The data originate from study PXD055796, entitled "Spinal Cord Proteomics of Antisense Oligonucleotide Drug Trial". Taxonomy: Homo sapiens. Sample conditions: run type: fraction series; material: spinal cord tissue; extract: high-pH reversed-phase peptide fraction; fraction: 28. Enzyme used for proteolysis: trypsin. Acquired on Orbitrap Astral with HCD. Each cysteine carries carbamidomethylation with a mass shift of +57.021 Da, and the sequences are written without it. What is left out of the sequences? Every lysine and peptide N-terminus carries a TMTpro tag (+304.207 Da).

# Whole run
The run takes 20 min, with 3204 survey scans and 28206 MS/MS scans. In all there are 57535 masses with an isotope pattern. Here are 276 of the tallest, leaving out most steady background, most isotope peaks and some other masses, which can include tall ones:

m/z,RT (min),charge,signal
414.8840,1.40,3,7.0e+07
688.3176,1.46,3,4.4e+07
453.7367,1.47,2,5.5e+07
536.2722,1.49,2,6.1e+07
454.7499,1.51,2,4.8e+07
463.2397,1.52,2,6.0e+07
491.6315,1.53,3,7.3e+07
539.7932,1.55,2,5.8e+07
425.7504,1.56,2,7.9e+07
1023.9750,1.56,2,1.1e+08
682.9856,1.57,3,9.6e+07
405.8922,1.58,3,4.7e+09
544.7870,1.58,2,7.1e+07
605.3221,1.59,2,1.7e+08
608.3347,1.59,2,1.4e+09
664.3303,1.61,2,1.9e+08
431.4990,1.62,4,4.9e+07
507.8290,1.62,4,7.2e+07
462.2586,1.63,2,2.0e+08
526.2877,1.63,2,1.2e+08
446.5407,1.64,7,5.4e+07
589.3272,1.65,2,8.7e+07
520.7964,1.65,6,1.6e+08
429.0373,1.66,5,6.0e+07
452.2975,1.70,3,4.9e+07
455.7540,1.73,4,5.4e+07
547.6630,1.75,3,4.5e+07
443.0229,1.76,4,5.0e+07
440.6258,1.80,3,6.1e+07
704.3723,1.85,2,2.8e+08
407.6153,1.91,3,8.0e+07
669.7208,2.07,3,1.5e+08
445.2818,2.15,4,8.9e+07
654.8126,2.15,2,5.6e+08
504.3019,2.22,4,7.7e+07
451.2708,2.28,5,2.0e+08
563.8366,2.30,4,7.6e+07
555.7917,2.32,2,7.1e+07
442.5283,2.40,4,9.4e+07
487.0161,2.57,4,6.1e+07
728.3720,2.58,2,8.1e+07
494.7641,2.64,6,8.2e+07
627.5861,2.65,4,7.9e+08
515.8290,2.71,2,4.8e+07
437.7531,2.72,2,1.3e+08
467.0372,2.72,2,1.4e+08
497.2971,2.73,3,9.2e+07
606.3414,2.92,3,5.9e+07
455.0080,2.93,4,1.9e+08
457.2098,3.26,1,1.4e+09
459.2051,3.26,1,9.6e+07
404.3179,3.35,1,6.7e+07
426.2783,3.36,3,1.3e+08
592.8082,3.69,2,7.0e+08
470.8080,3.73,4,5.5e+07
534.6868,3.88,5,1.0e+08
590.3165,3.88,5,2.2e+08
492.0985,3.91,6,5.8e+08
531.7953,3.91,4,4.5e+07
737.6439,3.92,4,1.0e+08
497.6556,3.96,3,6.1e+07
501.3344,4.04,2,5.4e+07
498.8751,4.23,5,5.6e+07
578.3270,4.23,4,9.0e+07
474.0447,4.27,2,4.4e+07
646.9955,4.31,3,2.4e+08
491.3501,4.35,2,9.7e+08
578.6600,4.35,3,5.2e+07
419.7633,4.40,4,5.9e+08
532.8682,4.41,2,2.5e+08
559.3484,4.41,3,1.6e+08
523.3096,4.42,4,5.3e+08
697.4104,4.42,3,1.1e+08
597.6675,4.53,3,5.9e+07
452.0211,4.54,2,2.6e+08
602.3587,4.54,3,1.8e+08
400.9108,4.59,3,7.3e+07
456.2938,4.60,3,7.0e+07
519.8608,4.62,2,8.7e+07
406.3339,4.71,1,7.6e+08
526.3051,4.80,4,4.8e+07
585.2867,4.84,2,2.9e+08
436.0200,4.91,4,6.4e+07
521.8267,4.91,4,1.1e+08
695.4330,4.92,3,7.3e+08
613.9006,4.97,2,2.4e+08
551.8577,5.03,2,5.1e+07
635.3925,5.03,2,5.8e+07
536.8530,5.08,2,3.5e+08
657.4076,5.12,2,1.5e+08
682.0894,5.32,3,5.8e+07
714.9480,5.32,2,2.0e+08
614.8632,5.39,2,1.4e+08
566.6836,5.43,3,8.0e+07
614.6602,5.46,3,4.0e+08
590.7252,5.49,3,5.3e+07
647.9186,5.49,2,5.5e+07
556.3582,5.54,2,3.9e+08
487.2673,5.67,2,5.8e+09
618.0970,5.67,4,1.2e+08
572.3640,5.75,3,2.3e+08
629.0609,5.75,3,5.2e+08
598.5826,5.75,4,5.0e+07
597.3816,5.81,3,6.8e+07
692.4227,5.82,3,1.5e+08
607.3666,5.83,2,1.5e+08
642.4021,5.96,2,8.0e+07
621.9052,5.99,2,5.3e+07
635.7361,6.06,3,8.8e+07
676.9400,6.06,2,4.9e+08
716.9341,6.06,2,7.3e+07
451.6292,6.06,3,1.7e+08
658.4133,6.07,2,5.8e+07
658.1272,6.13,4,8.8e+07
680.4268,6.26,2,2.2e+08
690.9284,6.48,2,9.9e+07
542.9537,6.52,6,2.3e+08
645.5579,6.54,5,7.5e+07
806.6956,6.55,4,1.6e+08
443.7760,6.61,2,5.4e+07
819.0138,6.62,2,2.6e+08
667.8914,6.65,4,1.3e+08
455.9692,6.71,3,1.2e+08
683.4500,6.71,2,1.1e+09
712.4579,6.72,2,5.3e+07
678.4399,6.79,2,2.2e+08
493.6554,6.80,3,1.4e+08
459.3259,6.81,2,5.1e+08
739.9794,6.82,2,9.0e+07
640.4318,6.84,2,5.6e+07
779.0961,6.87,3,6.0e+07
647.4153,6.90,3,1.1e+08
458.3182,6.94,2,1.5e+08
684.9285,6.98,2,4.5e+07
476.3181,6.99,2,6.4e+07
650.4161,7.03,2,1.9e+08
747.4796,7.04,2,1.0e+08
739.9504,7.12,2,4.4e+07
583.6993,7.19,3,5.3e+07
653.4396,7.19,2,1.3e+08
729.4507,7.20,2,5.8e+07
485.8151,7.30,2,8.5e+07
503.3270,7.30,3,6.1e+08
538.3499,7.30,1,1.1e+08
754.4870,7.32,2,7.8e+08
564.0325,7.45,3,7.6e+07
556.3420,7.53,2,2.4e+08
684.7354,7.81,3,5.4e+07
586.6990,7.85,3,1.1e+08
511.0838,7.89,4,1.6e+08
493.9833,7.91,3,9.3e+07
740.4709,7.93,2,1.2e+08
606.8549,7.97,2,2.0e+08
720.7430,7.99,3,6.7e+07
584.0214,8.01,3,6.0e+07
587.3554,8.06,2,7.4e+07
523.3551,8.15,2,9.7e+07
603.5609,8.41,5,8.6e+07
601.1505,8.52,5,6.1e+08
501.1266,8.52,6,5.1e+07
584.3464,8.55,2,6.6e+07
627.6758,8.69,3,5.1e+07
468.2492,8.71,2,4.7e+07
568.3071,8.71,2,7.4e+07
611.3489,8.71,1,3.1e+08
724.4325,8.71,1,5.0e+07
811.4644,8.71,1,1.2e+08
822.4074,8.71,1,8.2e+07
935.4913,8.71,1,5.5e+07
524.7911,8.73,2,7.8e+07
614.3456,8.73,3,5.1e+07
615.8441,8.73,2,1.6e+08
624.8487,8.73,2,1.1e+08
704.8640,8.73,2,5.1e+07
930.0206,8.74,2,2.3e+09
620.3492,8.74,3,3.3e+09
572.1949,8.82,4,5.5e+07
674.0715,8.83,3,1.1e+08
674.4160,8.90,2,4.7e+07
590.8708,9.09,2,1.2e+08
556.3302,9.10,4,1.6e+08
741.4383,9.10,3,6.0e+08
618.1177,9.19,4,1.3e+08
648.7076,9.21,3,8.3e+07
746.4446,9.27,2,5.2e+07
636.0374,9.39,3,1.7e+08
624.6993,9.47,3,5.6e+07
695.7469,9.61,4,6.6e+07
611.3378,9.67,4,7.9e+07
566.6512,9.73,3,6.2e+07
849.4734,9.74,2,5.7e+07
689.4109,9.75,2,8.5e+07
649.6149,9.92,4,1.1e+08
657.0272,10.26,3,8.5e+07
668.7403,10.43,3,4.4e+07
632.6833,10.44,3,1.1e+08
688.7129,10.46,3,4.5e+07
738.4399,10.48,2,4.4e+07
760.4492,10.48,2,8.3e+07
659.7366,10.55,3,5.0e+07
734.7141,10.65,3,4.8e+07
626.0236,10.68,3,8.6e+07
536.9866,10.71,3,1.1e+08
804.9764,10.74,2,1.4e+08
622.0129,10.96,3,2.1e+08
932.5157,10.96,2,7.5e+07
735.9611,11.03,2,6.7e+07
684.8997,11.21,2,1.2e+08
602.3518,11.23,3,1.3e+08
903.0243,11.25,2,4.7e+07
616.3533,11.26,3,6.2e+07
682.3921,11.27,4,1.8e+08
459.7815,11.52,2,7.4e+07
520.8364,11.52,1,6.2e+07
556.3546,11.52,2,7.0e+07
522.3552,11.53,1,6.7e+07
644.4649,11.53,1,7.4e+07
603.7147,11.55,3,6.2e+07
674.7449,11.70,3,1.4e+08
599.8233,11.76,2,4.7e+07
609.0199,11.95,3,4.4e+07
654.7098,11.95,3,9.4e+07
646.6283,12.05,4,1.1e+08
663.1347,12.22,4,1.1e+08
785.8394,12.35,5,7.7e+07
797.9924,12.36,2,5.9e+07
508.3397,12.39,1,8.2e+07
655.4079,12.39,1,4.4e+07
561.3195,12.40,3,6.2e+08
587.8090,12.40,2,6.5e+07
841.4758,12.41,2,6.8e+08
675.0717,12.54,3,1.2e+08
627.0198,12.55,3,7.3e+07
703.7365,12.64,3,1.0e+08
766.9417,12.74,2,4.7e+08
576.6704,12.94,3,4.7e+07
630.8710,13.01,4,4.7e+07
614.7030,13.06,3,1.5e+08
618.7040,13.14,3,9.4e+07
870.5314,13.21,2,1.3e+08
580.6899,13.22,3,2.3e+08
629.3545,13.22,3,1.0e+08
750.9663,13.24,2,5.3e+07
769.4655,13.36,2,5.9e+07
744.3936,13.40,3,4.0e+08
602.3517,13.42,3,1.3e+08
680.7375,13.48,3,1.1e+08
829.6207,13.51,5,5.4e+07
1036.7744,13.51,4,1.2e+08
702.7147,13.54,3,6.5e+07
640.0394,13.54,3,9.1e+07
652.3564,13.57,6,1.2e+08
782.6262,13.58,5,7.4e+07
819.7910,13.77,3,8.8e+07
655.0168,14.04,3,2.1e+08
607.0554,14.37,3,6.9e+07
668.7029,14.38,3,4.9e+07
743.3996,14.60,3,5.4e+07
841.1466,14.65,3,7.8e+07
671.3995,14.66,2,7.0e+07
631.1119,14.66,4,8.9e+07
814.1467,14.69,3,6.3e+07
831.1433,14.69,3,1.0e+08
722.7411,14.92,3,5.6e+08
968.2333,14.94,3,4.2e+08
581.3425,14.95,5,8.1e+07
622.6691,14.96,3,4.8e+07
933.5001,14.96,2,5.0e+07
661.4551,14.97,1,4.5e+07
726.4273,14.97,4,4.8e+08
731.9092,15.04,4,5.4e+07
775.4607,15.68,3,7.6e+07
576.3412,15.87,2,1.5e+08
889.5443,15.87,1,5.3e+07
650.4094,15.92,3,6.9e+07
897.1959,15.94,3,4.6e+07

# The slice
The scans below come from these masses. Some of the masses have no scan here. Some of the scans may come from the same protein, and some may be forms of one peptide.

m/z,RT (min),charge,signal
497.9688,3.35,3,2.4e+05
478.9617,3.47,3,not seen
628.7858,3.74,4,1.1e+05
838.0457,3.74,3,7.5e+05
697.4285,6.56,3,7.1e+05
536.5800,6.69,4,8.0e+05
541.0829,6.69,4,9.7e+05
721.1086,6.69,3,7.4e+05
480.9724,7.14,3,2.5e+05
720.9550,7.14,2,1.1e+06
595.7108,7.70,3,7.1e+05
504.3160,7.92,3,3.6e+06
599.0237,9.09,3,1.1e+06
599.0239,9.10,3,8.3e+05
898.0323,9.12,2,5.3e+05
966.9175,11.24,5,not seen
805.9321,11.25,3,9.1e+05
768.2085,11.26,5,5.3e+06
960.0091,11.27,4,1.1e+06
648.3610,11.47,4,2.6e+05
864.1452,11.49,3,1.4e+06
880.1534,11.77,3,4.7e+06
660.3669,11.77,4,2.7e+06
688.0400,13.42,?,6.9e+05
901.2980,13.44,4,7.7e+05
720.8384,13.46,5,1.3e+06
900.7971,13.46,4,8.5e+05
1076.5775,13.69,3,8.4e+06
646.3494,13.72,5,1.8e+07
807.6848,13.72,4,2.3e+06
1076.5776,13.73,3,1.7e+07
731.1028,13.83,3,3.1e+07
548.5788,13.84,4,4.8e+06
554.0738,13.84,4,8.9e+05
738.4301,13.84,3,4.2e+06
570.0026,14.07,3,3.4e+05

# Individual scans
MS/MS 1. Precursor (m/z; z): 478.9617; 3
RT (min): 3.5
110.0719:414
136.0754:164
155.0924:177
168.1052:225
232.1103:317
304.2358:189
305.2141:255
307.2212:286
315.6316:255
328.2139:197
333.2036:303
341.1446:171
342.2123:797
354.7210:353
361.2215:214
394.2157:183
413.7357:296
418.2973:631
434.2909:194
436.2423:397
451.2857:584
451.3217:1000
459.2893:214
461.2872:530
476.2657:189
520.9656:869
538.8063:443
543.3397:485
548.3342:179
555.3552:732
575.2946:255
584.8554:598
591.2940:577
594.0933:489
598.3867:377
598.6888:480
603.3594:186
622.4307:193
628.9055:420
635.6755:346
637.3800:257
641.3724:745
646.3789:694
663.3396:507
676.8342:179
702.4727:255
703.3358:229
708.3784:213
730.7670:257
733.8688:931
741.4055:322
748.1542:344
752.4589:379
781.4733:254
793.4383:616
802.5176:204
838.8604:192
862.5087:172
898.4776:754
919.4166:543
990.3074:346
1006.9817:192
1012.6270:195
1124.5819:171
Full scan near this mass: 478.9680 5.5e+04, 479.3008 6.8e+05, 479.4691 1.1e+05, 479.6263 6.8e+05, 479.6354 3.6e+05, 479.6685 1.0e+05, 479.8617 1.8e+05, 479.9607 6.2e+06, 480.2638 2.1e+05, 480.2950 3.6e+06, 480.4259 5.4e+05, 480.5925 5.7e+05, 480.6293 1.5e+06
Proposed peptides:
  LHQMGIK (prob. 0.95)
Protein: Filamin-C (FLNC, Q14315)
Fragment ions:
- 451.32: y1
- 342.21: b3^2
- 555.36: b2
- 418.30: b1
- 110.07: Imm-H
- 436.24: b5^2
- 752.46: y4
- 333.20: b3-18^2
- 305.21: intact tag
- 434.29: y1-17

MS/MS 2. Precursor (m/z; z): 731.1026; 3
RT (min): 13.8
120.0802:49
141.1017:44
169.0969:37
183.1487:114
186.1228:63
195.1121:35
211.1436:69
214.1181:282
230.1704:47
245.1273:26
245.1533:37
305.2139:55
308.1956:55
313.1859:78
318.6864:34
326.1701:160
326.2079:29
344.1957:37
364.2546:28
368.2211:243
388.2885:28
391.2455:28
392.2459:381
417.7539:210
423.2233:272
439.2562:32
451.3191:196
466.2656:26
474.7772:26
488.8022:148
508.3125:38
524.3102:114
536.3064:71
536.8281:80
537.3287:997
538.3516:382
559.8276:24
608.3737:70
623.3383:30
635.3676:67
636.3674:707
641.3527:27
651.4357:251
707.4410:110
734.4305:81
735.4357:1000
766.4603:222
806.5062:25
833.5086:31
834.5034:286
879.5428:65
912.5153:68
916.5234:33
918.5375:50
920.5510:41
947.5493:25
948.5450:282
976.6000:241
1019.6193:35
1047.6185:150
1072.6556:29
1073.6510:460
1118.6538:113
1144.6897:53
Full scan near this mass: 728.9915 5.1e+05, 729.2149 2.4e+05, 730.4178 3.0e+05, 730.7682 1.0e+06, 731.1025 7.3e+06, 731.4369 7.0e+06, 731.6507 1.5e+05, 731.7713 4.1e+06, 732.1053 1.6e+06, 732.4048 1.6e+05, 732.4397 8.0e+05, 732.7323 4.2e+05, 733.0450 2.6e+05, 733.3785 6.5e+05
Proposed peptides:
  SPFVVNVAPPLDLSK (prob. 0.99)
Protein: Filamin-C (FLNC, Q14315)
Fragment ions:
- 735.44: b4
- 537.33: y7^2
- 636.37: b3
- 1073.65: y7
- 538.35: y2
- 392.25: b1
- 834.50: b5
- 214.12: int. VN
- 948.55: b6
- 423.22: int. PPLD
- 651.44: y3
- 976.60: y6
- 766.46: y4
- 451.32: y1
- 326.17: int. PLD
- 1047.62: b7
- 488.80: y6^2
- 183.15: int. PL-28
- 1118.65: b8
- 707.44: a4
- 313.19: int. VVN
- 536.31: int. PPLDL
- 608.37: a3
- 211.14: int. PL
- 879.54: y5
- 186.12: int. VN-28
- 308.20: int. PPL
- 305.21: intact tag
- 1144.69: y8
- 120.08: Imm-F
- 141.10: int. AP-28
- 920.55: a6
- 344.20: int. PFV
- 169.10: int. AP
- 1019.62: a7
- 195.11: int. PP
- 439.26: int. PLDL
- 623.34: int. PPLDLS
- 364.25: a1
- 245.13: int. PF
- 806.51: a5

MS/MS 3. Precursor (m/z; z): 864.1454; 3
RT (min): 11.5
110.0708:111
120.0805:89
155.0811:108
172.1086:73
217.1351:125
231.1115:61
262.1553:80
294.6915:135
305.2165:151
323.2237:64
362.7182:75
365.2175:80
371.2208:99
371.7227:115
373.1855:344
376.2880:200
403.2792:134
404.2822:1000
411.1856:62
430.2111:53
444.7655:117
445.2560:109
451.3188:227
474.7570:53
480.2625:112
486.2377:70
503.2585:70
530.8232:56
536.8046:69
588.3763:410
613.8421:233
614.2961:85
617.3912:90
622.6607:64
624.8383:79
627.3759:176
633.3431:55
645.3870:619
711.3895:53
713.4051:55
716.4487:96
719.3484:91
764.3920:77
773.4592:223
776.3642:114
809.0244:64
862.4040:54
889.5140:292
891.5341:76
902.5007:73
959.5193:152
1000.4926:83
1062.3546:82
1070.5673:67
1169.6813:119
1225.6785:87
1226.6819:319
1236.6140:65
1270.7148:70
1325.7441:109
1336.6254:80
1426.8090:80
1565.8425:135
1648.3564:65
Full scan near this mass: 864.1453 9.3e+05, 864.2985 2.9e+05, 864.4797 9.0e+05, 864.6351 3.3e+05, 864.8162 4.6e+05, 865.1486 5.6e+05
Proposed peptides:
  VPGSPFQFTVGPLGEGGAHK (prob. 0.99)
Protein: Filamin-C (FLNC, Q14315) (or a close relative)
Fragment ions:
- 404.28: b1
- 645.39: b4
- 588.38: y2
- 373.19: int. PFQ
- 1226.68: y10
- 889.51: b6
- 613.84: y10^2
- 451.32: y1
- 773.46: y5
- 376.29: a1
- 627.38: b4-18
- 959.52: y7
- 305.22: intact tag
- 294.69: y2^2
- 480.26: y7^2
- 110.07: Imm-H
- 1325.74: y11
- 155.08: int. PG
- 617.39: a4
- 120.08: Imm-F
- 614.30: int. PGSPFQ
- 1426.81: y12
- 902.50: y6
- 536.80: y8^2
- 1070.57: b19^2

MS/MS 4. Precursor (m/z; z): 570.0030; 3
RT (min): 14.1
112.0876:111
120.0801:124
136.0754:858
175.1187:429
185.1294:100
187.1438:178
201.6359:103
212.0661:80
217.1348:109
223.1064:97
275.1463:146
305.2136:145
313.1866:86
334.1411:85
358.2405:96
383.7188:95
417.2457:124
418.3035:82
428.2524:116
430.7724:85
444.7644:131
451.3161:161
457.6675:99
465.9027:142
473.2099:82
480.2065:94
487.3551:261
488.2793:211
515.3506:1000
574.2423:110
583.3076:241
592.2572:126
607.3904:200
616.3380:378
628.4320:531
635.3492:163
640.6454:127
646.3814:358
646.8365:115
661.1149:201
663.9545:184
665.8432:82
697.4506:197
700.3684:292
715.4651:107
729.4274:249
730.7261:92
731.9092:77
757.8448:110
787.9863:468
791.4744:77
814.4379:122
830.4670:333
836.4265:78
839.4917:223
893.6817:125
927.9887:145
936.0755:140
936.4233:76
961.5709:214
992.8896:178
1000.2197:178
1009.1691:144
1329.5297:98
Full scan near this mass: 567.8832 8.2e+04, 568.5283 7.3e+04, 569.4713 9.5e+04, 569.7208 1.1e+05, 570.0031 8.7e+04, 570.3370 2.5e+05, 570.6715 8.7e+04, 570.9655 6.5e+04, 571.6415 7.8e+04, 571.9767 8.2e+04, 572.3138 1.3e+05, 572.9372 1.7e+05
Proposed peptides:
  PLISYTLQALER (prob. 0.99)
Protein: D-ribitol-5-phosphate cytidylyltransferase (CRPPA, A4D126)
Fragment ions:
- 515.35: b2
- 136.08: Imm-Y
- 628.43: b3
- 175.12: y1
- 616.34: y5
- 830.47: y7
- 487.36: a2
- 729.43: y6
- 961.57: b6-18
- 488.28: y4
- 697.45: b4-18
- 305.21: intact tag
- 417.25: y3
- 112.09: Imm-R-17
- 715.47: b4
- 185.13: int. AL
- 313.19: int. LQA

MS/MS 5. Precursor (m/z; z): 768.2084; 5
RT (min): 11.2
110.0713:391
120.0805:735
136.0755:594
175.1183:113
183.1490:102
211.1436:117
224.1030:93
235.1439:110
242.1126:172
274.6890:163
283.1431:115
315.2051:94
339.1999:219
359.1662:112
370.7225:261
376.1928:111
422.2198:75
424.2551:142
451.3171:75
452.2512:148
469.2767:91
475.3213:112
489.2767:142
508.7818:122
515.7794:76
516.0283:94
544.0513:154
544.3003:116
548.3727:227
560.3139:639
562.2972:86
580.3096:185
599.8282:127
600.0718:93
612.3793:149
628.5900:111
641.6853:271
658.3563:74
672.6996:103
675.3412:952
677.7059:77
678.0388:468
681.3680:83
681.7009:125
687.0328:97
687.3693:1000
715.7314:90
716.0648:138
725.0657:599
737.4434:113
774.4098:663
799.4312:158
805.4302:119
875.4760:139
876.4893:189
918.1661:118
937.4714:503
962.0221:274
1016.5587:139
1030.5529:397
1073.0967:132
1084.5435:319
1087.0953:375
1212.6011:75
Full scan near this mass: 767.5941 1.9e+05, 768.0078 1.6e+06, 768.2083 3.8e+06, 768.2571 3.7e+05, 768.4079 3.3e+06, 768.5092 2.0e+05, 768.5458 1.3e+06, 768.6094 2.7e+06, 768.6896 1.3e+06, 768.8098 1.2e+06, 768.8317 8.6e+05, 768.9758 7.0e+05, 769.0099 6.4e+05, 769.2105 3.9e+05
Proposed peptides:
  GLHQMGIKYDGNHIPGSPLQFYVDAINSR picked at isotope +1 (prob. 0.99)
Protein: Filamin-C (FLNC, Q14315)
Fragment ions:
- 687.37: b13^3
- 675.34: y6
- 120.08: Imm-F
- 774.41: y7
- 560.31: y5
- 725.07: b14^3
- 136.08: Imm-Y
- 937.47: y8
- 1030.55: b13^2
- 110.07: Imm-H
- 1087.10: b14^2
- 1084.54: y9
- 962.02: b12^2
- 641.69: b12^3
- 370.72: b4^2
- 339.20: int. PLQ
- 876.49: b10^2
- 580.31: int. PGSPLQ
- 242.11: int. PGS
- 612.38: b3
- 452.25: int. PGSPL
- 489.28: y4
- 875.48: b19^3
- 805.43: b17^3
- 918.17: b20^3
- 211.14: int. IP
- 175.12: y1
- 737.44: b8^2
- 475.32: b2
- 359.17: y3-17
- 376.19: y3
- 183.15: int. IP-28
- 224.10: int. PGS-18
- 1212.60: y10

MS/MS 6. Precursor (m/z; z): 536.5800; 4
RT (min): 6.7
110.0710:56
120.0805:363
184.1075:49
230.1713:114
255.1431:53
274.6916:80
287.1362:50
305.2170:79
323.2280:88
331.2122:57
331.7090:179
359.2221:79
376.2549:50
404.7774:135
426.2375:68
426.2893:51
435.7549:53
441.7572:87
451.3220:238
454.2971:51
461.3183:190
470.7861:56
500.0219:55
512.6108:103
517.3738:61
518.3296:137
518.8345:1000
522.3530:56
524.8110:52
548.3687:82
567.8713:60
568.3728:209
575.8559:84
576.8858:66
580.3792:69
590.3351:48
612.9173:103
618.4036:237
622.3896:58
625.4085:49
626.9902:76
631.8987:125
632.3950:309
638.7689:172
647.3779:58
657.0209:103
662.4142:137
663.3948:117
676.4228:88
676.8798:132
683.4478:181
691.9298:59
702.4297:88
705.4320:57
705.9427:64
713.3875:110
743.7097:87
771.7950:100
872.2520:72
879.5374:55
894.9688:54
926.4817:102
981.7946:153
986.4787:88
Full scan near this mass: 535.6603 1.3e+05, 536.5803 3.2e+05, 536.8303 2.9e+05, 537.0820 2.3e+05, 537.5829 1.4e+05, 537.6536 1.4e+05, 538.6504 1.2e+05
Proposed peptides:
  AKLDVQFAGT(-18.01)AK (prob. 0.85)
Protein: Filamin-C (FLNC, Q14315)
Fragment ions:
- 518.83: b4^2
- 120.08: Imm-F
- 632.40: b6^2
- 451.32: y1
- 568.37: b5^2
- 461.32: b3^2
- 331.71: y4^2
- 662.41: y4
- 404.78: b2^2
- 705.94: b7^2
- 522.35: y2
- 376.25: b1

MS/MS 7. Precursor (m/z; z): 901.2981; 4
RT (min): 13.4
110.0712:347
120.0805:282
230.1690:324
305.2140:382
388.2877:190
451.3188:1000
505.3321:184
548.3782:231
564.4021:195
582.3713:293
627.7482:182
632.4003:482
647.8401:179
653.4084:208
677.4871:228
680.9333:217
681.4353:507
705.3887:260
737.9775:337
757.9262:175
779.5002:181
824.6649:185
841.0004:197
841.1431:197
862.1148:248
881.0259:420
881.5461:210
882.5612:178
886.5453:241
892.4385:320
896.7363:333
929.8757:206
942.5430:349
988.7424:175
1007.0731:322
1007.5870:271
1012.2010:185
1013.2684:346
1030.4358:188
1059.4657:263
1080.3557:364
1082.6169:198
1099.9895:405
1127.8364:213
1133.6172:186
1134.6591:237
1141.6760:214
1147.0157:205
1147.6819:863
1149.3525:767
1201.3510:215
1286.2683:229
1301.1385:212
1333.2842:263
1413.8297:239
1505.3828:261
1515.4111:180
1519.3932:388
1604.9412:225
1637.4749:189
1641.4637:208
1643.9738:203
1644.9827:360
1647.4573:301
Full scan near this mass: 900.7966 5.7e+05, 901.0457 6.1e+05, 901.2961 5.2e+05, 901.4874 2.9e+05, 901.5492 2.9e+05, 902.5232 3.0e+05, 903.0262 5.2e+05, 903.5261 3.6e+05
Proposed peptides:
  LSKPEVVIIHDAVRPFVEEGVLLK picked at isotope +2 (prob. 0.90)
Protein: D-ribitol-5-phosphate cytidylyltransferase (CRPPA, A4D126)
Fragment ions:
- 451.32: y1
- 681.44: b7^2
- 881.03: y13^2
- 305.21: intact tag
- 110.07: Imm-H
- 737.98: b8^2
- 1007.07: y15^2
- 582.37: b5^2
- 120.08: Imm-F
- 677.49: y3
- 564.40: y2
- 505.33: b2

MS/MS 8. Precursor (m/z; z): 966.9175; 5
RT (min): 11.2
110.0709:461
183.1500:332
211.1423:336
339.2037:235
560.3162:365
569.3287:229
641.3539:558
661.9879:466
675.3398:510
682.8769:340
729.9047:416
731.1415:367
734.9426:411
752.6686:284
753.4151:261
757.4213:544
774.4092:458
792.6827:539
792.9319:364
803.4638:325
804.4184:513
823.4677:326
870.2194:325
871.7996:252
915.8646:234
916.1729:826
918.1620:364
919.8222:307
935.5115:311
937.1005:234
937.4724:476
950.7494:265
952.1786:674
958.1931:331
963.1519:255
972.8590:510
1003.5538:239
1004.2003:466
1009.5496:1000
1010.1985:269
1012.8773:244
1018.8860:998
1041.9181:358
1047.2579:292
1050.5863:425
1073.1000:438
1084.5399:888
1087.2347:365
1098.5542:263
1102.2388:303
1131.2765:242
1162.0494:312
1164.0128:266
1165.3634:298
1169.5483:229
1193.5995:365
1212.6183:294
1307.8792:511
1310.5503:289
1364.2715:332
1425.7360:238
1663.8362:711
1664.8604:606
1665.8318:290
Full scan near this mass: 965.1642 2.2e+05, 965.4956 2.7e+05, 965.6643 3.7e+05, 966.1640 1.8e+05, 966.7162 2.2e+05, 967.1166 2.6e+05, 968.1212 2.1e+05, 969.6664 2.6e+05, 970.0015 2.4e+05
Proposed peptides:
  YAPTEKGLHQMGIKYDGNHIPGSPLQFYVDAINSR picked at isotope +1 (prob. 0.90)
Protein: Filamin-C (FLNC, Q14315)
Fragment ions:
- 1009.55: b13-17^2
- 1084.54: y9
- 1663.84: y15
- 641.35: b12^3
- 972.86: b18^3
- 675.34: y6
- 937.47: y8
- 110.07: Imm-H
- 774.41: y7
- 734.94: b8^2
- 560.32: y5
- 1364.27: b16-18^2
- 803.46: b9^2
- 1212.62: y10
- 339.20: int. PLQ

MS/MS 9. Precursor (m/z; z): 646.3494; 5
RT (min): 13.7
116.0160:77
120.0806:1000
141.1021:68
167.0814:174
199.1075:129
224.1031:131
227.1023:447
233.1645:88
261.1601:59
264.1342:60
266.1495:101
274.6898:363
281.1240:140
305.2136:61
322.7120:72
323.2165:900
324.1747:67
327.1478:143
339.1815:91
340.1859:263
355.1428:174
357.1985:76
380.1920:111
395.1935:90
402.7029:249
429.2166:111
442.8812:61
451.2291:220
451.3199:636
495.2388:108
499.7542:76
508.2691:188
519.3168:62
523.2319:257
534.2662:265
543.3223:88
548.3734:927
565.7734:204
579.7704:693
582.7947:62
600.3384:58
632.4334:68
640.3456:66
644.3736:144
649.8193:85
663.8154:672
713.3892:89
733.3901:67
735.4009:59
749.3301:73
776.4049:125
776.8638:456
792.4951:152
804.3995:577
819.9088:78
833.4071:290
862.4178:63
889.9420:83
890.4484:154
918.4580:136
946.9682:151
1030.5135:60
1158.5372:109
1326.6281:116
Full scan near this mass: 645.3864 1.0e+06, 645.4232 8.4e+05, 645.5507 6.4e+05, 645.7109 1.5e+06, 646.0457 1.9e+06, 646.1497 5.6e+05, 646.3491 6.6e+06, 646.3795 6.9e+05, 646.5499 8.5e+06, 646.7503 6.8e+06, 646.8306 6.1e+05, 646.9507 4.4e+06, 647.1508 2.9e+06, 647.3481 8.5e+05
Proposed peptides:
  THTCPPCPAPELLGGPSVFLFPPK (prob. 0.99)
Protein: Immunoglobulin gamma-1 heavy chain (P0DOX5) (or a close relative)
Fragment ions:
- 120.08: Imm-F
- 548.37: y2
- 323.22: y3^2
- 579.77: b7^2
- 663.82: b9^2
- 451.32: y1
- 804.40: b4
- 776.86: b11^2
- 227.10: int. PE
- 274.69: y2^2
- 833.41: b12^2
- 340.19: int. PEL
- 523.23: int. PPCPA
- 402.70: b4^2
- 451.23: b5^2
- 355.14: int. CPP
- 890.45: b13^2 13C
- 792.50: y4
- 946.97: b15^2
- 644.37: b3
- 918.46: b14^2
- 199.11: int. PE-28
- 776.40: a4
- 1326.63: b9
- 1158.54: b7
- 266.15: int. PAP
- 395.19: int. PAPE
- 233.16: int. FL-28
- 543.32: b2
- 889.94: b13^2
- 499.75: b6^2
- 305.21: intact tag
- 261.16: int. FL

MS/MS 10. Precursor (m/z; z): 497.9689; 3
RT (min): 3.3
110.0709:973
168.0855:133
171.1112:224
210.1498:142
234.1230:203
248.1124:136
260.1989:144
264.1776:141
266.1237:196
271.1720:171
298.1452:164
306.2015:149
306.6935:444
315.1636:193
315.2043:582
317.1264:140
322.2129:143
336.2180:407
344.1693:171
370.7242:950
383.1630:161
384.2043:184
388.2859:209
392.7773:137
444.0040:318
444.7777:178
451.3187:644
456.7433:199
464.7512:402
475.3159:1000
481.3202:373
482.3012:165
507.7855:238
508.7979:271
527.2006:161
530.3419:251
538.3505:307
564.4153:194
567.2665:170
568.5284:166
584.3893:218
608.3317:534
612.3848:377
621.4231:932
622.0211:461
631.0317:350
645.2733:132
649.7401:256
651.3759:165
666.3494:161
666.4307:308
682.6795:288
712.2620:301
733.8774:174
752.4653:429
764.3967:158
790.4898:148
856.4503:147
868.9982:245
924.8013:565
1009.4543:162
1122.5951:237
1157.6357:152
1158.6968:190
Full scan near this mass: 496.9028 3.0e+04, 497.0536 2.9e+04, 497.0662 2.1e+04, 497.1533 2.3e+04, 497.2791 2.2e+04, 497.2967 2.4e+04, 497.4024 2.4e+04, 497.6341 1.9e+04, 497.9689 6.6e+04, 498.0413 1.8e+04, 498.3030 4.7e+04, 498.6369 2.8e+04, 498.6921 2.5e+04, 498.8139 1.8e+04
Relative to scan 1, this peptide measures about 57.02 Da heavier. The peaks in common include scan 1's y1 and y4. Shifted by that mass, divided by the ion's charge: that scan's b1 to 475.32 (b2 here), b2 to 612.38 (b3 here), b3^2 to 370.72 (b4^2 here), b5^2 to 464.75 (b6^2 here).
Proposed peptides:
  GLHQMGIK (prob. 0.99)
Protein: Filamin-C (FLNC, Q14315)
Fragment ions:
- 475.32: b2
- 110.07: Imm-H
- 370.72: b4^2
- 621.42: y3
- 451.32: y1
- 306.69: b3^2
- 752.47: y4
- 464.75: b6^2
- 612.38: b3
- 584.39: a3
- 564.42: y2
- 317.13: int. QMG

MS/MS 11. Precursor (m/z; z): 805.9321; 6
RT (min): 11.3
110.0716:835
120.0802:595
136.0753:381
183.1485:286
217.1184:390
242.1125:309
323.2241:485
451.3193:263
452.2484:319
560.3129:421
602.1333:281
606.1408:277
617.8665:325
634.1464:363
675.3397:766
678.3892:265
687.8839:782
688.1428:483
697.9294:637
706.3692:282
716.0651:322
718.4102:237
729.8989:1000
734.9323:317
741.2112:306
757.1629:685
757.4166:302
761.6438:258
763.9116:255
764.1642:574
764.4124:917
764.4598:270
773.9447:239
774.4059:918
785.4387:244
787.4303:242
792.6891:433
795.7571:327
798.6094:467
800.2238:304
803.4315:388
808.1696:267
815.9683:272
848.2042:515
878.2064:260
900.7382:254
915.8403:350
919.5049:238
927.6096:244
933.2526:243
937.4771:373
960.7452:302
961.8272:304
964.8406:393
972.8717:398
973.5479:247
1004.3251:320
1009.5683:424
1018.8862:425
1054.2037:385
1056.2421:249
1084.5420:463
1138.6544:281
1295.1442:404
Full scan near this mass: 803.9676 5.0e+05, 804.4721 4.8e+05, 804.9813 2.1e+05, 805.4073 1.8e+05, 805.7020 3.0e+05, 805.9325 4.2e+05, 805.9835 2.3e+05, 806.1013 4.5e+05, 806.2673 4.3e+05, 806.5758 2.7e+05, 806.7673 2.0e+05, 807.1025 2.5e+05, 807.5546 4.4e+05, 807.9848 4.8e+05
Proposed peptides:
  YAPTEKGLHQMGIKYDGNHIPGSPLQFYVDAINSR picked at isotope +1 (prob. 0.90)
Protein: Filamin-C (FLNC, Q14315)
Fragment ions:
- 774.41: y7
- 110.07: Imm-H
- 675.34: y6
- 120.08: Imm-F
- 1084.54: y9
- 560.31: y5
- 136.08: Imm-Y
- 937.48: y8
- 915.84: b16^3
- 452.25: int. PGSPL
- 734.93: b8^2
- 242.11: int. PGS
- 678.39: b7^2
- 1056.24: b20^3

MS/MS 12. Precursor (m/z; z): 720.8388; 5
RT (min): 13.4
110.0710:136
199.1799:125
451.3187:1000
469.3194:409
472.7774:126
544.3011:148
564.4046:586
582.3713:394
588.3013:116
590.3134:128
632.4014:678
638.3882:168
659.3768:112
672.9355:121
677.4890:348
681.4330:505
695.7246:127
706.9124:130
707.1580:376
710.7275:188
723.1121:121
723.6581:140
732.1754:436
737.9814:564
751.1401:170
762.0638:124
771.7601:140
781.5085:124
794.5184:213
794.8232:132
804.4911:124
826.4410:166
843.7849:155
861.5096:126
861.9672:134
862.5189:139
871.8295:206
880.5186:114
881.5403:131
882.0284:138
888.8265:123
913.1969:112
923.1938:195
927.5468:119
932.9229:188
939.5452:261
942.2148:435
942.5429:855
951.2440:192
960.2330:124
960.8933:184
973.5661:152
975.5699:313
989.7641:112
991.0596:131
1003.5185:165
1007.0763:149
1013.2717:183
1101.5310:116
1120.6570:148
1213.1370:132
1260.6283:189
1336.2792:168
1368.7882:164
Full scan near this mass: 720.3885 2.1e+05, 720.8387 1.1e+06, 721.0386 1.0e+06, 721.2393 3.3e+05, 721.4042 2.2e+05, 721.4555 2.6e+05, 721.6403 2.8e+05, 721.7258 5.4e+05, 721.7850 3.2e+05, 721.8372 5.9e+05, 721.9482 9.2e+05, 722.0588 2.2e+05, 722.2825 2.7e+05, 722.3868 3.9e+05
Proposed peptides:
  LSKPEVVIIHDAVRPFVEEGVLLK (prob. 0.90)
Protein: D-ribitol-5-phosphate cytidylyltransferase (CRPPA, A4D126)
Fragment ions:
- 451.32: y1
- 942.54: b20^3 13C
- 564.40: y2
- 737.98: b8^2
- 681.43: b7^2
- 942.21: b20^3
- 469.32: b3^2
- 582.37: b5^2
- 677.49: y3
- 794.52: b9^2
- 923.19: b19^3
- 1007.08: y15^2
- 110.07: Imm-H
- 672.94: b7-17^2

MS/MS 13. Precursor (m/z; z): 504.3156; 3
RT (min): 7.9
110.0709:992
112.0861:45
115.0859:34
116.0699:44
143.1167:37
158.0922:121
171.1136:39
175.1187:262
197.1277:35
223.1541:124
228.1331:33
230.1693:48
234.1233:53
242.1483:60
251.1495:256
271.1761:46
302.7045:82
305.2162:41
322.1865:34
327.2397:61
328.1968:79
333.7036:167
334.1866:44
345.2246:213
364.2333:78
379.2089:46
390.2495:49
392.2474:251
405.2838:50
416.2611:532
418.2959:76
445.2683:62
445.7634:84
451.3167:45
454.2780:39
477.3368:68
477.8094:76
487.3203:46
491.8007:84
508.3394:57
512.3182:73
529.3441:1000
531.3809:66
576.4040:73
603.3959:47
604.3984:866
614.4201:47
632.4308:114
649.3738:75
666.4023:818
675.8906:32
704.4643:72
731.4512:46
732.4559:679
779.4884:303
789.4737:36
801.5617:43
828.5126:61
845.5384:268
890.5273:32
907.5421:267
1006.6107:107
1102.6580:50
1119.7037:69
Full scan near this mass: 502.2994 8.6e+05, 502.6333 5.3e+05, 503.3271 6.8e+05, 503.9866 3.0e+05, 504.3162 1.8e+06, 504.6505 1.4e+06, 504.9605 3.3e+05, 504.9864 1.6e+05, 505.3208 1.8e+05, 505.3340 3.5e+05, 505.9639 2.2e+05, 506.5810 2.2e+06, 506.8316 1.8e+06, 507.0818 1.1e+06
Proposed peptides:
  SLVQLHLAGLR (prob. 0.99)
Protein: F-box/LRR-repeat protein 15 (FBXL15, Q9H469)
Fragment ions:
- 529.34: y5
- 110.07: Imm-H
- 604.40: b3
- 666.40: y6
- 732.46: b4
- 416.26: y4
- 779.49: y7
- 845.54: b5
- 907.54: y8
- 175.12: y1
- 251.15: int. LH
- 392.25: b1
- 345.22: y3
- 333.70: y6^2
- 223.15: int. LH-28
- 158.09: y1-17
- 1006.61: y9
- 445.76: y8-17^2
- 491.80: b6^2
- 328.20: y3-17
- 364.23: int. LHL
- 649.37: y6-17
- 512.32: y5-17
- 576.40: a3
- 704.46: a4
- 1119.70: y10
- 477.34: a2
- 828.51: b5-17
- 242.15: int. QL
- 1102.66: y10-17
- 390.25: y7^2
- 271.18: y2-17
- 487.32: b2-18
- 379.21: int. QLH
- 112.09: Imm-R-17
- 305.22: intact tag
- 454.28: y8^2
- 171.11: int. GL
- 143.12: int. GL-28
- 322.19: int. HLA
- 228.13: int. VQ
- 890.53: y8-17

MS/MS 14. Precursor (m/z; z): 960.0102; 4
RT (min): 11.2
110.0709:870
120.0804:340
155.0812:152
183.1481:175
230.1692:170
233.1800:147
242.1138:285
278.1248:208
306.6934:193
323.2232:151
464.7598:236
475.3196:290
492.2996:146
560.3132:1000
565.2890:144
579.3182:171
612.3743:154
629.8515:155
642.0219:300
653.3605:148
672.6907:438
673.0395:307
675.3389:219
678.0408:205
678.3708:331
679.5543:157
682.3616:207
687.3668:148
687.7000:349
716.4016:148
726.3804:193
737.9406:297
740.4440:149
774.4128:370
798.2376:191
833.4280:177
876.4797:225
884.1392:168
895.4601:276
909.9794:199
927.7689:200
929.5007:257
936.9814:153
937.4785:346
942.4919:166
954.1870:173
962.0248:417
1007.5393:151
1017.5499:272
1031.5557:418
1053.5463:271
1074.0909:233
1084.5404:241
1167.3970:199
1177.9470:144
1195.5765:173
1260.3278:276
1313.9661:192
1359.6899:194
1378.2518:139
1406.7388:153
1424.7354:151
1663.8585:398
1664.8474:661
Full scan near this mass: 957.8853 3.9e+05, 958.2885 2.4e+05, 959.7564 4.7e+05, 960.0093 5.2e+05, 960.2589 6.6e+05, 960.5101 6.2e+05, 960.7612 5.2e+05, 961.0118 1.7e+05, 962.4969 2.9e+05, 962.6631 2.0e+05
Proposed peptides:
  GLHQMGIKYDGNHIPGSPLQFYVDAINSR picked at isotope +1 (prob. 0.90)
Protein: Filamin-C (FLNC, Q14315)
Fragment ions:
- 560.31: y5
- 110.07: Imm-H
- 962.02: b12^2
- 1663.86: y15
- 774.41: y7
- 687.70: b13^3 13C
- 937.48: y8
- 120.08: Imm-F
- 475.32: b2
- 242.11: int. PGS
- 1084.54: y9
- 464.76: b6^2
- 876.48: b10^2
- 675.34: y6
- 306.69: b3^2
- 1195.58: y10-17
- 612.37: b3
- 740.44: b4
- 687.37: b13^3

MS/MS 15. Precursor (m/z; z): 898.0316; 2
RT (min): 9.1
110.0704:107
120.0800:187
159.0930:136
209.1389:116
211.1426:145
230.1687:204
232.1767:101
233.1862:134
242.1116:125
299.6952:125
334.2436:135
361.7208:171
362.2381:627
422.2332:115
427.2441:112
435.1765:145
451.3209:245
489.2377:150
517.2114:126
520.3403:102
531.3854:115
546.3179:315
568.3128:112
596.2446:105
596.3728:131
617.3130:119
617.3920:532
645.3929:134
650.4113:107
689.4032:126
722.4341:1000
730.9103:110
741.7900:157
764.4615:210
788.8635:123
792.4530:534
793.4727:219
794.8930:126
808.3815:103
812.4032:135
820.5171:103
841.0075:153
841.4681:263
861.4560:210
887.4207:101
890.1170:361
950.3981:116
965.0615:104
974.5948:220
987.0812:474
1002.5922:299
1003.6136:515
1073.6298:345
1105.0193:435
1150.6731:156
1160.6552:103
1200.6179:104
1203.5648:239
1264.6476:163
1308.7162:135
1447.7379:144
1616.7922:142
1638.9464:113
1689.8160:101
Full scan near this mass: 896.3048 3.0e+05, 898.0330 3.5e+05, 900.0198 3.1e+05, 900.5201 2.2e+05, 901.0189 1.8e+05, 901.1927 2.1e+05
Proposed peptides:
  GPSVFPLAPSSK (prob. 0.99)
Protein: Immunoglobulin gamma-1 heavy chain (P0DOX5) (or a close relative)
Fragment ions:
- 722.43: y4
- 362.24: b1
- 792.45: b5
- 617.39: a4
- 1003.61: y7
- 1073.63: b8
- 546.32: b3
- 1002.59: b7
- 451.32: y1
- 974.59: a7
- 793.47: y5
- 764.46: a5
- 120.08: Imm-F
- 1150.67: y8
- 334.24: a1
- 645.39: b4
- 520.34: y2-18

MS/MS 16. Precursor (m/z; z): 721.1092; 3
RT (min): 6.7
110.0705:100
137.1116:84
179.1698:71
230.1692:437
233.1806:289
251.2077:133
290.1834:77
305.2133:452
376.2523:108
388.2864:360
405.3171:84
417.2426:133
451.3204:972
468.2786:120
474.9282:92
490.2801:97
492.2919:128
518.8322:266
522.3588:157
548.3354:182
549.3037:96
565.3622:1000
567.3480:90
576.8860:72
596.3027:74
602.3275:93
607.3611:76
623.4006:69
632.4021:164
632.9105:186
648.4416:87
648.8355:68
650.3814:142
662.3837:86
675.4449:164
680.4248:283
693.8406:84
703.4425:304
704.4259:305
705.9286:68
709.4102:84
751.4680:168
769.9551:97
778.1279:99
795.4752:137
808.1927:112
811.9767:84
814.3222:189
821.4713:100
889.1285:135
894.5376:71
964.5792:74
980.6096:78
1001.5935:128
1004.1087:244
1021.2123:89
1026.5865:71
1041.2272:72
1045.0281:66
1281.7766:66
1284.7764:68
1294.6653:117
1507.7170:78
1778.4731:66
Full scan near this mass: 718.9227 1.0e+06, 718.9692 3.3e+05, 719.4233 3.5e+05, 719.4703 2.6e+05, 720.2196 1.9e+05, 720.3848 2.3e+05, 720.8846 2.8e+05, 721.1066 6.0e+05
Compared with scan 6, this peptide measures about 18.01 Da heavier. Recurring here: that scan's b1, b4^2, b6^2, b7^2, y1 and y2. Moved by the same mass: scan 6's y4 to 680.42.
Proposed peptides:
  AKLDVQFAGTAK (prob. 0.99)
Protein: Filamin-C (FLNC, Q14315)
Fragment ions:
- 451.32: y1
- 305.21: intact tag
- 680.42: y4
- 518.83: b4^2
- 751.47: y5
- 632.40: b6^2
- 522.36: y2
- 376.25: b1
- 769.96: b9^2
- 811.98: b10-17^2
- 1026.59: y7
- 623.40: y3
- 705.93: b7^2

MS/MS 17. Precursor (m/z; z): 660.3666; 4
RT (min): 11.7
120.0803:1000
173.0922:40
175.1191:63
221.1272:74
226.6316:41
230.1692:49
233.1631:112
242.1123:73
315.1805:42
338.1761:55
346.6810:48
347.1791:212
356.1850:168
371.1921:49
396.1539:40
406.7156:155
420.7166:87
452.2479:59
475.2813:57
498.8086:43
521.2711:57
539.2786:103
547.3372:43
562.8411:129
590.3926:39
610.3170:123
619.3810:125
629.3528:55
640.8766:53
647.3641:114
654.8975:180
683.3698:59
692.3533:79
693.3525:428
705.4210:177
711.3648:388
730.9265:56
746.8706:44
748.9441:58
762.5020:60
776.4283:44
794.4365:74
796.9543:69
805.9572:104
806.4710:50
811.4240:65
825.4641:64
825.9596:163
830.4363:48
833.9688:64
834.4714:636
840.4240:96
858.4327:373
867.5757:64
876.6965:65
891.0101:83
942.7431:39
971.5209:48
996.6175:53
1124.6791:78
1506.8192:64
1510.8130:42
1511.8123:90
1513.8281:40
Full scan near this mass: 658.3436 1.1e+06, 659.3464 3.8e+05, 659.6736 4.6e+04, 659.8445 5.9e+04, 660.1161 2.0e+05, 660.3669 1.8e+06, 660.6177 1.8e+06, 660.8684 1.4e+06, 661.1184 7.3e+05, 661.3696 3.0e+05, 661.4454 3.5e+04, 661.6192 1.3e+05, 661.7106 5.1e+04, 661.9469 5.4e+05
Proposed peptides:
  M(+15.99)SATFIGNSTAIQELFKR (prob. 0.98)
Protein: Tubulin beta-4B chain (TUBB4B, P68371) (or a close relative)
Fragment ions:
- 120.08: Imm-F
- 834.47: y12^2
- 693.35: b4-18
- 711.36: b4
- 858.43: b5
- 654.90: y8^2
- 705.42: y9^2
- 825.96: y12-17^2
- 562.84: y6^2
- 619.38: y7^2
- 610.32: b3
- 647.36: b4-64
- 805.96: y11^2
- 539.28: b2
- 840.42: b5-18
- 891.01: y13^2
- 1124.68: y6
- 794.44: b5-64
- 796.95: y11-18^2
- 867.58: y4
- 825.46: y12-18^2
- 175.12: y1
- 452.25: b1
- 683.37: a4
- 748.94: y10^2
- 475.28: b2-64
- 521.27: b2-18
- 996.62: y5
- 371.19: int. IQE
- 971.52: b6
- 830.44: a5
- 498.81: y5^2
- 173.09: int. AT
- 590.39: y2-17

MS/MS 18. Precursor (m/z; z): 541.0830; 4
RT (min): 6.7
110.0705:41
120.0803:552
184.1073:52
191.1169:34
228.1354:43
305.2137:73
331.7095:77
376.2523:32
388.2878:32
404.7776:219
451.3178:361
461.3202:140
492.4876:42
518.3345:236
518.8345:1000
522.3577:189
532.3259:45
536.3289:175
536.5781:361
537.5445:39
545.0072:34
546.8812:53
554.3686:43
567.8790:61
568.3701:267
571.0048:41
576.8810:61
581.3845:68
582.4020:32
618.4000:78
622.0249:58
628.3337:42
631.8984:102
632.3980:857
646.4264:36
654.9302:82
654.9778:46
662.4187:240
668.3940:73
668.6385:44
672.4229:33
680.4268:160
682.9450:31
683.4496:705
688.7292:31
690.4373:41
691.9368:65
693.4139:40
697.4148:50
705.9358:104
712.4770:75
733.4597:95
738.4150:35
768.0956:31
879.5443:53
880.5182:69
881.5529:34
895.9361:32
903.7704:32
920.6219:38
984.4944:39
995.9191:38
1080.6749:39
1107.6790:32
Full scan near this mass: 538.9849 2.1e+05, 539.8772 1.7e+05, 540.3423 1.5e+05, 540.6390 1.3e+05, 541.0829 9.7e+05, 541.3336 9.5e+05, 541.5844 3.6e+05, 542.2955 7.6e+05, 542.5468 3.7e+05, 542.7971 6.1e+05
The same neutral mass as scan 16, at another charge and at about the same time. Shared peaks include scan 16's b1, b4^2, b6^2, b7^2, y1, y2 and y4.
Proposed peptides:
  AKLDVQFAGTAK (prob. 0.99)
Protein: Filamin-C (FLNC, Q14315)
Fragment ions:
- 518.83: b4^2
- 632.40: b6^2
- 120.08: Imm-F
- 451.32: y1
- 536.58: parent-18^4
- 568.37: b5^2
- 662.42: y4-18
- 404.78: b2^2
- 522.36: y2
- 680.43: y4
- 461.32: b3^2
- 705.94: b7^2
- 733.46: y5-18
- 331.71: y4-18^2
- 305.21: intact tag
- 668.39: y10-18^2
- 880.52: y6-18
- 697.41: b7-17^2
- 228.14: int. VQ
- 376.25: b1

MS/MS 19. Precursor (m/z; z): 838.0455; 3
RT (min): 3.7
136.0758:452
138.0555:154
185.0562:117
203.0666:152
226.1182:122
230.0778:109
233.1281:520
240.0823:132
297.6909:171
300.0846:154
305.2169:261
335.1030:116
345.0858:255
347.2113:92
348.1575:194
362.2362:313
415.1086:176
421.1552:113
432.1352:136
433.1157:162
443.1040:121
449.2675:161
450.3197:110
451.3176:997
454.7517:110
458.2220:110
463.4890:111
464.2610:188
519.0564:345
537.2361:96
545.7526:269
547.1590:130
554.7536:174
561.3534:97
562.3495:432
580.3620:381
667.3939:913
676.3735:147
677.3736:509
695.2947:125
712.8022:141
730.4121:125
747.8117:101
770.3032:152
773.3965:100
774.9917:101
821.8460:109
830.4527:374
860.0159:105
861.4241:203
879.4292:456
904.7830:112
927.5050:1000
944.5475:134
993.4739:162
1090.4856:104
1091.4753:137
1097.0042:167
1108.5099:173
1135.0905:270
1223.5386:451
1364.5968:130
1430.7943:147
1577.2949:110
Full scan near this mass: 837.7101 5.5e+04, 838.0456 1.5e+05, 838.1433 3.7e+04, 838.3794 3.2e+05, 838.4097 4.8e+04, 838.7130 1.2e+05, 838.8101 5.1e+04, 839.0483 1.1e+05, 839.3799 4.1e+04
Proposed peptides:
  GSLDSDNDDSDCPYSEK (prob. 0.99)
Protein: Electrogenic sodium bicarbonate cotransporter 1 (SLC4A4, Q9Y6R1)
Fragment ions:
- 927.51: y5
- 451.32: y1
- 667.39: y3
- 677.37: b4
- 879.43: b6
- 136.08: Imm-Y
- 1223.54: b9
- 562.35: b3
- 580.36: y2
- 830.45: y4
- 362.24: b1
- 861.42: b6-18
- 348.16: int. PYS
- 464.26: y5^2
- 1108.51: b8
- 433.12: int. DDSD
- 993.47: b7
- 449.27: b2
- 203.07: int. DS
- 1091.48: b8-17
- 432.14: int. DSDN
- 185.06: int. DS-18
- 421.16: int. CPY
- 230.08: int. DN
- 1090.49: b8-18

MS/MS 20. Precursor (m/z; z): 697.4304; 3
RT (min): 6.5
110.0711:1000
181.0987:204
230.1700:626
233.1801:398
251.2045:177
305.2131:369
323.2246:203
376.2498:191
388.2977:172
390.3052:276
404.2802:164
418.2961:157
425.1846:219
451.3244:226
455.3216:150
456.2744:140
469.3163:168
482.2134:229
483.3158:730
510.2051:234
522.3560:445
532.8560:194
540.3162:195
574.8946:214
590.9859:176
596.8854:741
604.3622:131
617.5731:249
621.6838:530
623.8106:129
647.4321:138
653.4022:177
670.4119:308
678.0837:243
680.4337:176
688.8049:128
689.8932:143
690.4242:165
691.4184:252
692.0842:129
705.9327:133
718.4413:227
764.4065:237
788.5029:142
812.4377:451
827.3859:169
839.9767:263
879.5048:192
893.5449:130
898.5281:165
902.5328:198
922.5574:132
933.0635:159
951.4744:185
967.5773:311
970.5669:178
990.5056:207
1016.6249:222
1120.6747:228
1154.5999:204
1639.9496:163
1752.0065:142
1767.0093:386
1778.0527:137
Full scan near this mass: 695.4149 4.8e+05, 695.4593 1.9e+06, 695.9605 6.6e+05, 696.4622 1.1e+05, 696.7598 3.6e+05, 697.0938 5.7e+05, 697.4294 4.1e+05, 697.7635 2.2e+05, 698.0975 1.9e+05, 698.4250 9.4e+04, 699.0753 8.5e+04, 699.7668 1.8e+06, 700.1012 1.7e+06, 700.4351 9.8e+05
Against scan 18, the neutral mass is about 71.03 Da lighter. Shared peaks include that scan's y1, y2 and y4. Shifted by that mass, divided by the ion's charge: scan 18's b4^2 to 483.32 (b3^2 here), b5^2 to 532.86 (b4^2 here), b6^2 to 596.89 (b5^2 here), b7^2 to 670.41 (b6^2 here).
Proposed peptides:
  KLDVQFAGTAK (prob. 0.98)
Protein: Filamin-C (FLNC, Q14315)
Fragment ions:
- 596.89: b5^2
- 483.32: b3^2
- 522.36: y2
- 305.21: intact tag
- 670.41: b6^2
- 691.42: parent-18^3
- 451.32: y1
- 532.86: b4^2
- 680.43: y4
- 898.53: y6
- 1639.95: b10
- 705.93: b7^2

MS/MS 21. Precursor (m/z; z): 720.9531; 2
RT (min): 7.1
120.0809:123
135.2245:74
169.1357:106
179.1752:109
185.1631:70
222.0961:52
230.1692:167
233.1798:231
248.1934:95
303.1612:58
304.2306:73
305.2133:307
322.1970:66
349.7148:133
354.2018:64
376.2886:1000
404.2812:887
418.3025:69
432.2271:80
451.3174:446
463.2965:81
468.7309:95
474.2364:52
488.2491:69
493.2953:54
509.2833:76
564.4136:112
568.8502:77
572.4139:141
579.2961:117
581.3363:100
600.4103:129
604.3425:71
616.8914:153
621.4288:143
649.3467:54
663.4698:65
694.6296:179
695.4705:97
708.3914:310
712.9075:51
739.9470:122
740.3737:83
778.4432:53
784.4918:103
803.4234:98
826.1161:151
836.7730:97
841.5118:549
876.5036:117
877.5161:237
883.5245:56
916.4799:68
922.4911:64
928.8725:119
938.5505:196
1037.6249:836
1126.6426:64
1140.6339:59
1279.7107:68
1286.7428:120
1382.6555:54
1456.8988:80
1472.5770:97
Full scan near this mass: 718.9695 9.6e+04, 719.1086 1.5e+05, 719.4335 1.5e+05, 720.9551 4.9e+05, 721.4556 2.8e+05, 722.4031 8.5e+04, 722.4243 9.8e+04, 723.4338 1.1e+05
Proposed peptides:
  VPVGYGIK (prob. 0.99)
Protein: Elongation factor 1-beta (EEF1B2, P24534)
Fragment ions:
- 376.29: a1
- 404.28: b1
- 1037.62: y7
- 841.51: y5
- 451.32: y1
- 305.21: intact tag
- 877.52: b6
- 621.43: y3
- 572.41: a3
- 600.41: b3
- 564.41: y2
- 784.49: y4
- 474.24: int. PVGYG

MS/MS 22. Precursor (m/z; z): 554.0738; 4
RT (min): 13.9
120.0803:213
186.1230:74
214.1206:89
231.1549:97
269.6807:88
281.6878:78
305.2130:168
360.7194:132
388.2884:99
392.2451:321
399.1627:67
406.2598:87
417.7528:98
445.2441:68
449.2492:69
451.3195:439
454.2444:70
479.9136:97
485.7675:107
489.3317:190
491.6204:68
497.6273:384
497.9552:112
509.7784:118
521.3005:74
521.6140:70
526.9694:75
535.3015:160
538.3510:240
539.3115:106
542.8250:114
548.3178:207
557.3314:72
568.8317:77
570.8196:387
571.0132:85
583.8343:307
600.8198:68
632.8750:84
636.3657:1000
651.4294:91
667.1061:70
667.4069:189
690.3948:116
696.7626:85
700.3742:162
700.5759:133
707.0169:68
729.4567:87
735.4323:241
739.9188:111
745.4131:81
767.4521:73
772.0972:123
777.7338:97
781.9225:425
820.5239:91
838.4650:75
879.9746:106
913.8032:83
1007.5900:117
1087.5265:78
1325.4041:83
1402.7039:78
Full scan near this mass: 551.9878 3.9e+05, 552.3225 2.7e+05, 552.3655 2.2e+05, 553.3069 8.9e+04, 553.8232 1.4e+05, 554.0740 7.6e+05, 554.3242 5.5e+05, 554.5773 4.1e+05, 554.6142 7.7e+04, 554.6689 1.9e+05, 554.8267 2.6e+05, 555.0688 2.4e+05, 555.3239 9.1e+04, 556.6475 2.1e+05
Against scan 2, the neutral mass is about 21.98 Da heavier. Recurring here: that scan's b1, b3, b4, y1, y2 and y3. Moved by the same mass, divided by the ion's charge: scan 2's y7^2 to 548.32.
Proposed peptides:
  SPFVVNVAPPLDLSK with a sodium ion in place of a proton (+21.982 Da); the site is not settled (prob. 0.90)
Protein: Filamin-C (FLNC, Q14315)
Fragment ions:
- 636.37: b3
- 451.32: y1
- 392.25: b1
- 583.83: y8^2
- 735.43: b4
- 538.35: y2
- 120.08: Imm-F
- 548.32: y7^2
- 305.21: intact tag
- 690.39: y10^2
- 739.92: y11^2
- 539.31: y7-18^2
- 651.43: y3
- 269.68: y2^2

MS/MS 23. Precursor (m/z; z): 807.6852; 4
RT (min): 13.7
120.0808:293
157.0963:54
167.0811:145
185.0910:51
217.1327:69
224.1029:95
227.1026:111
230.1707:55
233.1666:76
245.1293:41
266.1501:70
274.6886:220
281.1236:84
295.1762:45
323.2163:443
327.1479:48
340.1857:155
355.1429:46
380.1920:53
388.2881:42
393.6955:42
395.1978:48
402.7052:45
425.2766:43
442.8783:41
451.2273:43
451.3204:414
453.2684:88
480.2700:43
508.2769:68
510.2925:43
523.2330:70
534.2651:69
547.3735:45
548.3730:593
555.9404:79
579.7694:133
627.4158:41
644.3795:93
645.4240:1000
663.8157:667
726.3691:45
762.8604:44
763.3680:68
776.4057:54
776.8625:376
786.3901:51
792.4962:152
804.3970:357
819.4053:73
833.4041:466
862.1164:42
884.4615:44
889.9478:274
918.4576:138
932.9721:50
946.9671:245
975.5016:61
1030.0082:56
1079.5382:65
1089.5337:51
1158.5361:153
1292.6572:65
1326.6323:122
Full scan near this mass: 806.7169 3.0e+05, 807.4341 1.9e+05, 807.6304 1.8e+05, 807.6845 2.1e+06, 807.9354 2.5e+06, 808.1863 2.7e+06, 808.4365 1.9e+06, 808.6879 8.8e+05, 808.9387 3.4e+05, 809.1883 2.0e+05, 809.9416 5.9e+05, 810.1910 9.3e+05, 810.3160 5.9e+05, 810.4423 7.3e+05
Same neutral mass as scan 9, at another charge and at about the same time. Shared peaks include scan 9's b13^2, b14^2, b15^2, y1, y2, y2^2, y3^2 and y4.
Proposed peptides:
  THTCPPCPAPELLGGPSVFLFPPK (prob. 0.99)
Protein: Immunoglobulin gamma-1 heavy chain (P0DOX5) (or a close relative)
Fragment ions:
- 645.42: y3
- 663.82: b9^2
- 548.37: y2
- 833.40: b12^2
- 323.22: y3^2
- 451.32: y1
- 776.86: b11^2
- 804.40: b4
- 120.08: Imm-F
- 889.95: b13^2
- 946.97: b15^2
- 274.69: y2^2
- 340.19: int. PEL
- 1158.54: b7
- 792.50: y4
- 167.08: int. PS-18
- 918.46: b14^2
- 579.77: b7^2
- 1326.63: b9
- 227.10: int. PE
- 453.27: int. PELL
- 523.23: int. PPCPA
- 266.15: int. PAP
- 217.13: int. FP-28
- 508.28: int. PAPEL
- 1079.54: b18-18^2
- 1030.01: b17-18^2
- 776.41: a4
- 157.10: int. PS-28
- 786.39: b4-18
- 185.09: int. PS
- 355.14: int. CPP
- 402.71: b4^2
- 510.29: int. PELLG
- 451.23: b5^2
- 393.70: b4-18^2
- 627.42: y3-18
- 245.13: int. FP

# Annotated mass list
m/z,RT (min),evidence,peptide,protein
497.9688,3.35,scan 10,GLHQMGIK,FLNC
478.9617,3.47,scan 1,LHQMGIK,FLNC
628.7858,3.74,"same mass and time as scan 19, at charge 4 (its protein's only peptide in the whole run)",GSLDSDNDDSDCPYSEK,SLC4A4 (rests on one peptide)
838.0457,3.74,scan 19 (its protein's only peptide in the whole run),GSLDSDNDDSDCPYSEK,SLC4A4 (rests on one peptide)
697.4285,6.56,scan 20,KLDVQFAGTAK,FLNC
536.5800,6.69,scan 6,AKLDVQFAGT(-18.01)AK,FLNC
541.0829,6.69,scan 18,AKLDVQFAGTAK,FLNC
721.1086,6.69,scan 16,AKLDVQFAGTAK,FLNC
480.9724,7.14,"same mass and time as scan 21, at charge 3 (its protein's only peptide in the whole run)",VPVGYGIK,EEF1B2 (rests on one peptide)
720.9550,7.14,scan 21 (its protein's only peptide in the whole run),VPVGYGIK,EEF1B2 (rests on one peptide)
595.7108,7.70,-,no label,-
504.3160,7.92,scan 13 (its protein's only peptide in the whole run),SLVQLHLAGLR,FBXL15 (rests on one peptide)
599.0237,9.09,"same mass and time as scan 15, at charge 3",GPSVFPLAPSSK,Immunoglobulin gamma-1 heavy chain (P0DOX5) (or a close relative)
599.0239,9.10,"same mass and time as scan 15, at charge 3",GPSVFPLAPSSK,Immunoglobulin gamma-1 heavy chain (P0DOX5) (or a close relative)
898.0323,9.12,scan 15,GPSVFPLAPSSK,Immunoglobulin gamma-1 heavy chain (P0DOX5) (or a close relative)
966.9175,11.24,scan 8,YAPTEKGLHQMGIKYDGNHIPGSPLQFYVDAINSR picked at isotope +1,FLNC
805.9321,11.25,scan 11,YAPTEKGLHQMGIKYDGNHIPGSPLQFYVDAINSR picked at isotope +1,FLNC
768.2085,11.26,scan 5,GLHQMGIKYDGNHIPGSPLQFYVDAINSR picked at isotope +1,FLNC
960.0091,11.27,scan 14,GLHQMGIKYDGNHIPGSPLQFYVDAINSR picked at isotope +1,FLNC
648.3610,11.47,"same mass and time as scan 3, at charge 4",VPGSPFQFTVGPLGEGGAHK,FLNC (or a close relative)
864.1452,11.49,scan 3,VPGSPFQFTVGPLGEGGAHK,FLNC (or a close relative)
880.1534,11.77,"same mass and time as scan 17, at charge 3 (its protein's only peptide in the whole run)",M(+15.99)SATFIGNSTAIQELFKR,TUBB4B (or a close relative) (rests on one peptide)
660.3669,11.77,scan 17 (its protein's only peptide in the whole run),M(+15.99)SATFIGNSTAIQELFKR,TUBB4B (or a close relative) (rests on one peptide)
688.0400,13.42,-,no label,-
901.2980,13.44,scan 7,LSKPEVVIIHDAVRPFVEEGVLLK picked at isotope +2,CRPPA
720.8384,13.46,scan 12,LSKPEVVIIHDAVRPFVEEGVLLK,CRPPA
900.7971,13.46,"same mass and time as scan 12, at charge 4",LSKPEVVIIHDAVRPFVEEGVLLK,CRPPA
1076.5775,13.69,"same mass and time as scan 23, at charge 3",THTCPPCPAPELLGGPSVFLFPPK,Immunoglobulin gamma-1 heavy chain (P0DOX5) (or a close relative)
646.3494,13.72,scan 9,THTCPPCPAPELLGGPSVFLFPPK,Immunoglobulin gamma-1 heavy chain (P0DOX5) (or a close relative)
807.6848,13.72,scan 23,THTCPPCPAPELLGGPSVFLFPPK,Immunoglobulin gamma-1 heavy chain (P0DOX5) (or a close relative)
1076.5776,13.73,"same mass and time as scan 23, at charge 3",THTCPPCPAPELLGGPSVFLFPPK,Immunoglobulin gamma-1 heavy chain (P0DOX5) (or a close relative)
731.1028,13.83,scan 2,SPFVVNVAPPLDLSK,FLNC
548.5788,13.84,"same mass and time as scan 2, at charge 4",SPFVVNVAPPLDLSK,FLNC
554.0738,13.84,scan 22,"SPFVVNVAPPLDLSK and a sodium ion in place of a proton (+21.982 Da), position not fixed by the fragments",FLNC
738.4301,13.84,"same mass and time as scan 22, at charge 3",SPFVVNVAPPLDLSK + a sodium ion in place of a proton (+21.982 Da) (site open),FLNC
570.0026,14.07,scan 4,PLISYTLQALER,CRPPA

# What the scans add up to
- Scans 1, 2, 3, 5, 6, 8, 10, 11, 14, 16, 18, 20 and 22: 8 peptides of Filamin-C (FLNC, Q14315). These scans cover residues 900-911, 954-968, 1826-1860 and 2297-2316 of its 2725 residues. 1 of the peptides could also come from a close relative.
- Scans 4, 7 and 12: 2 peptides of D-ribitol-5-phosphate cytidylyltransferase (CRPPA, A4D126). These scans cover residues 75-86 and 146-169 of its 451 residues.
- Scans 9, 15 and 23: 2 peptides of Immunoglobulin gamma-1 heavy chain (P0DOX5). These scans cover residues 124-135 and 225-248 of its 449 residues. Each could also come from a close relative.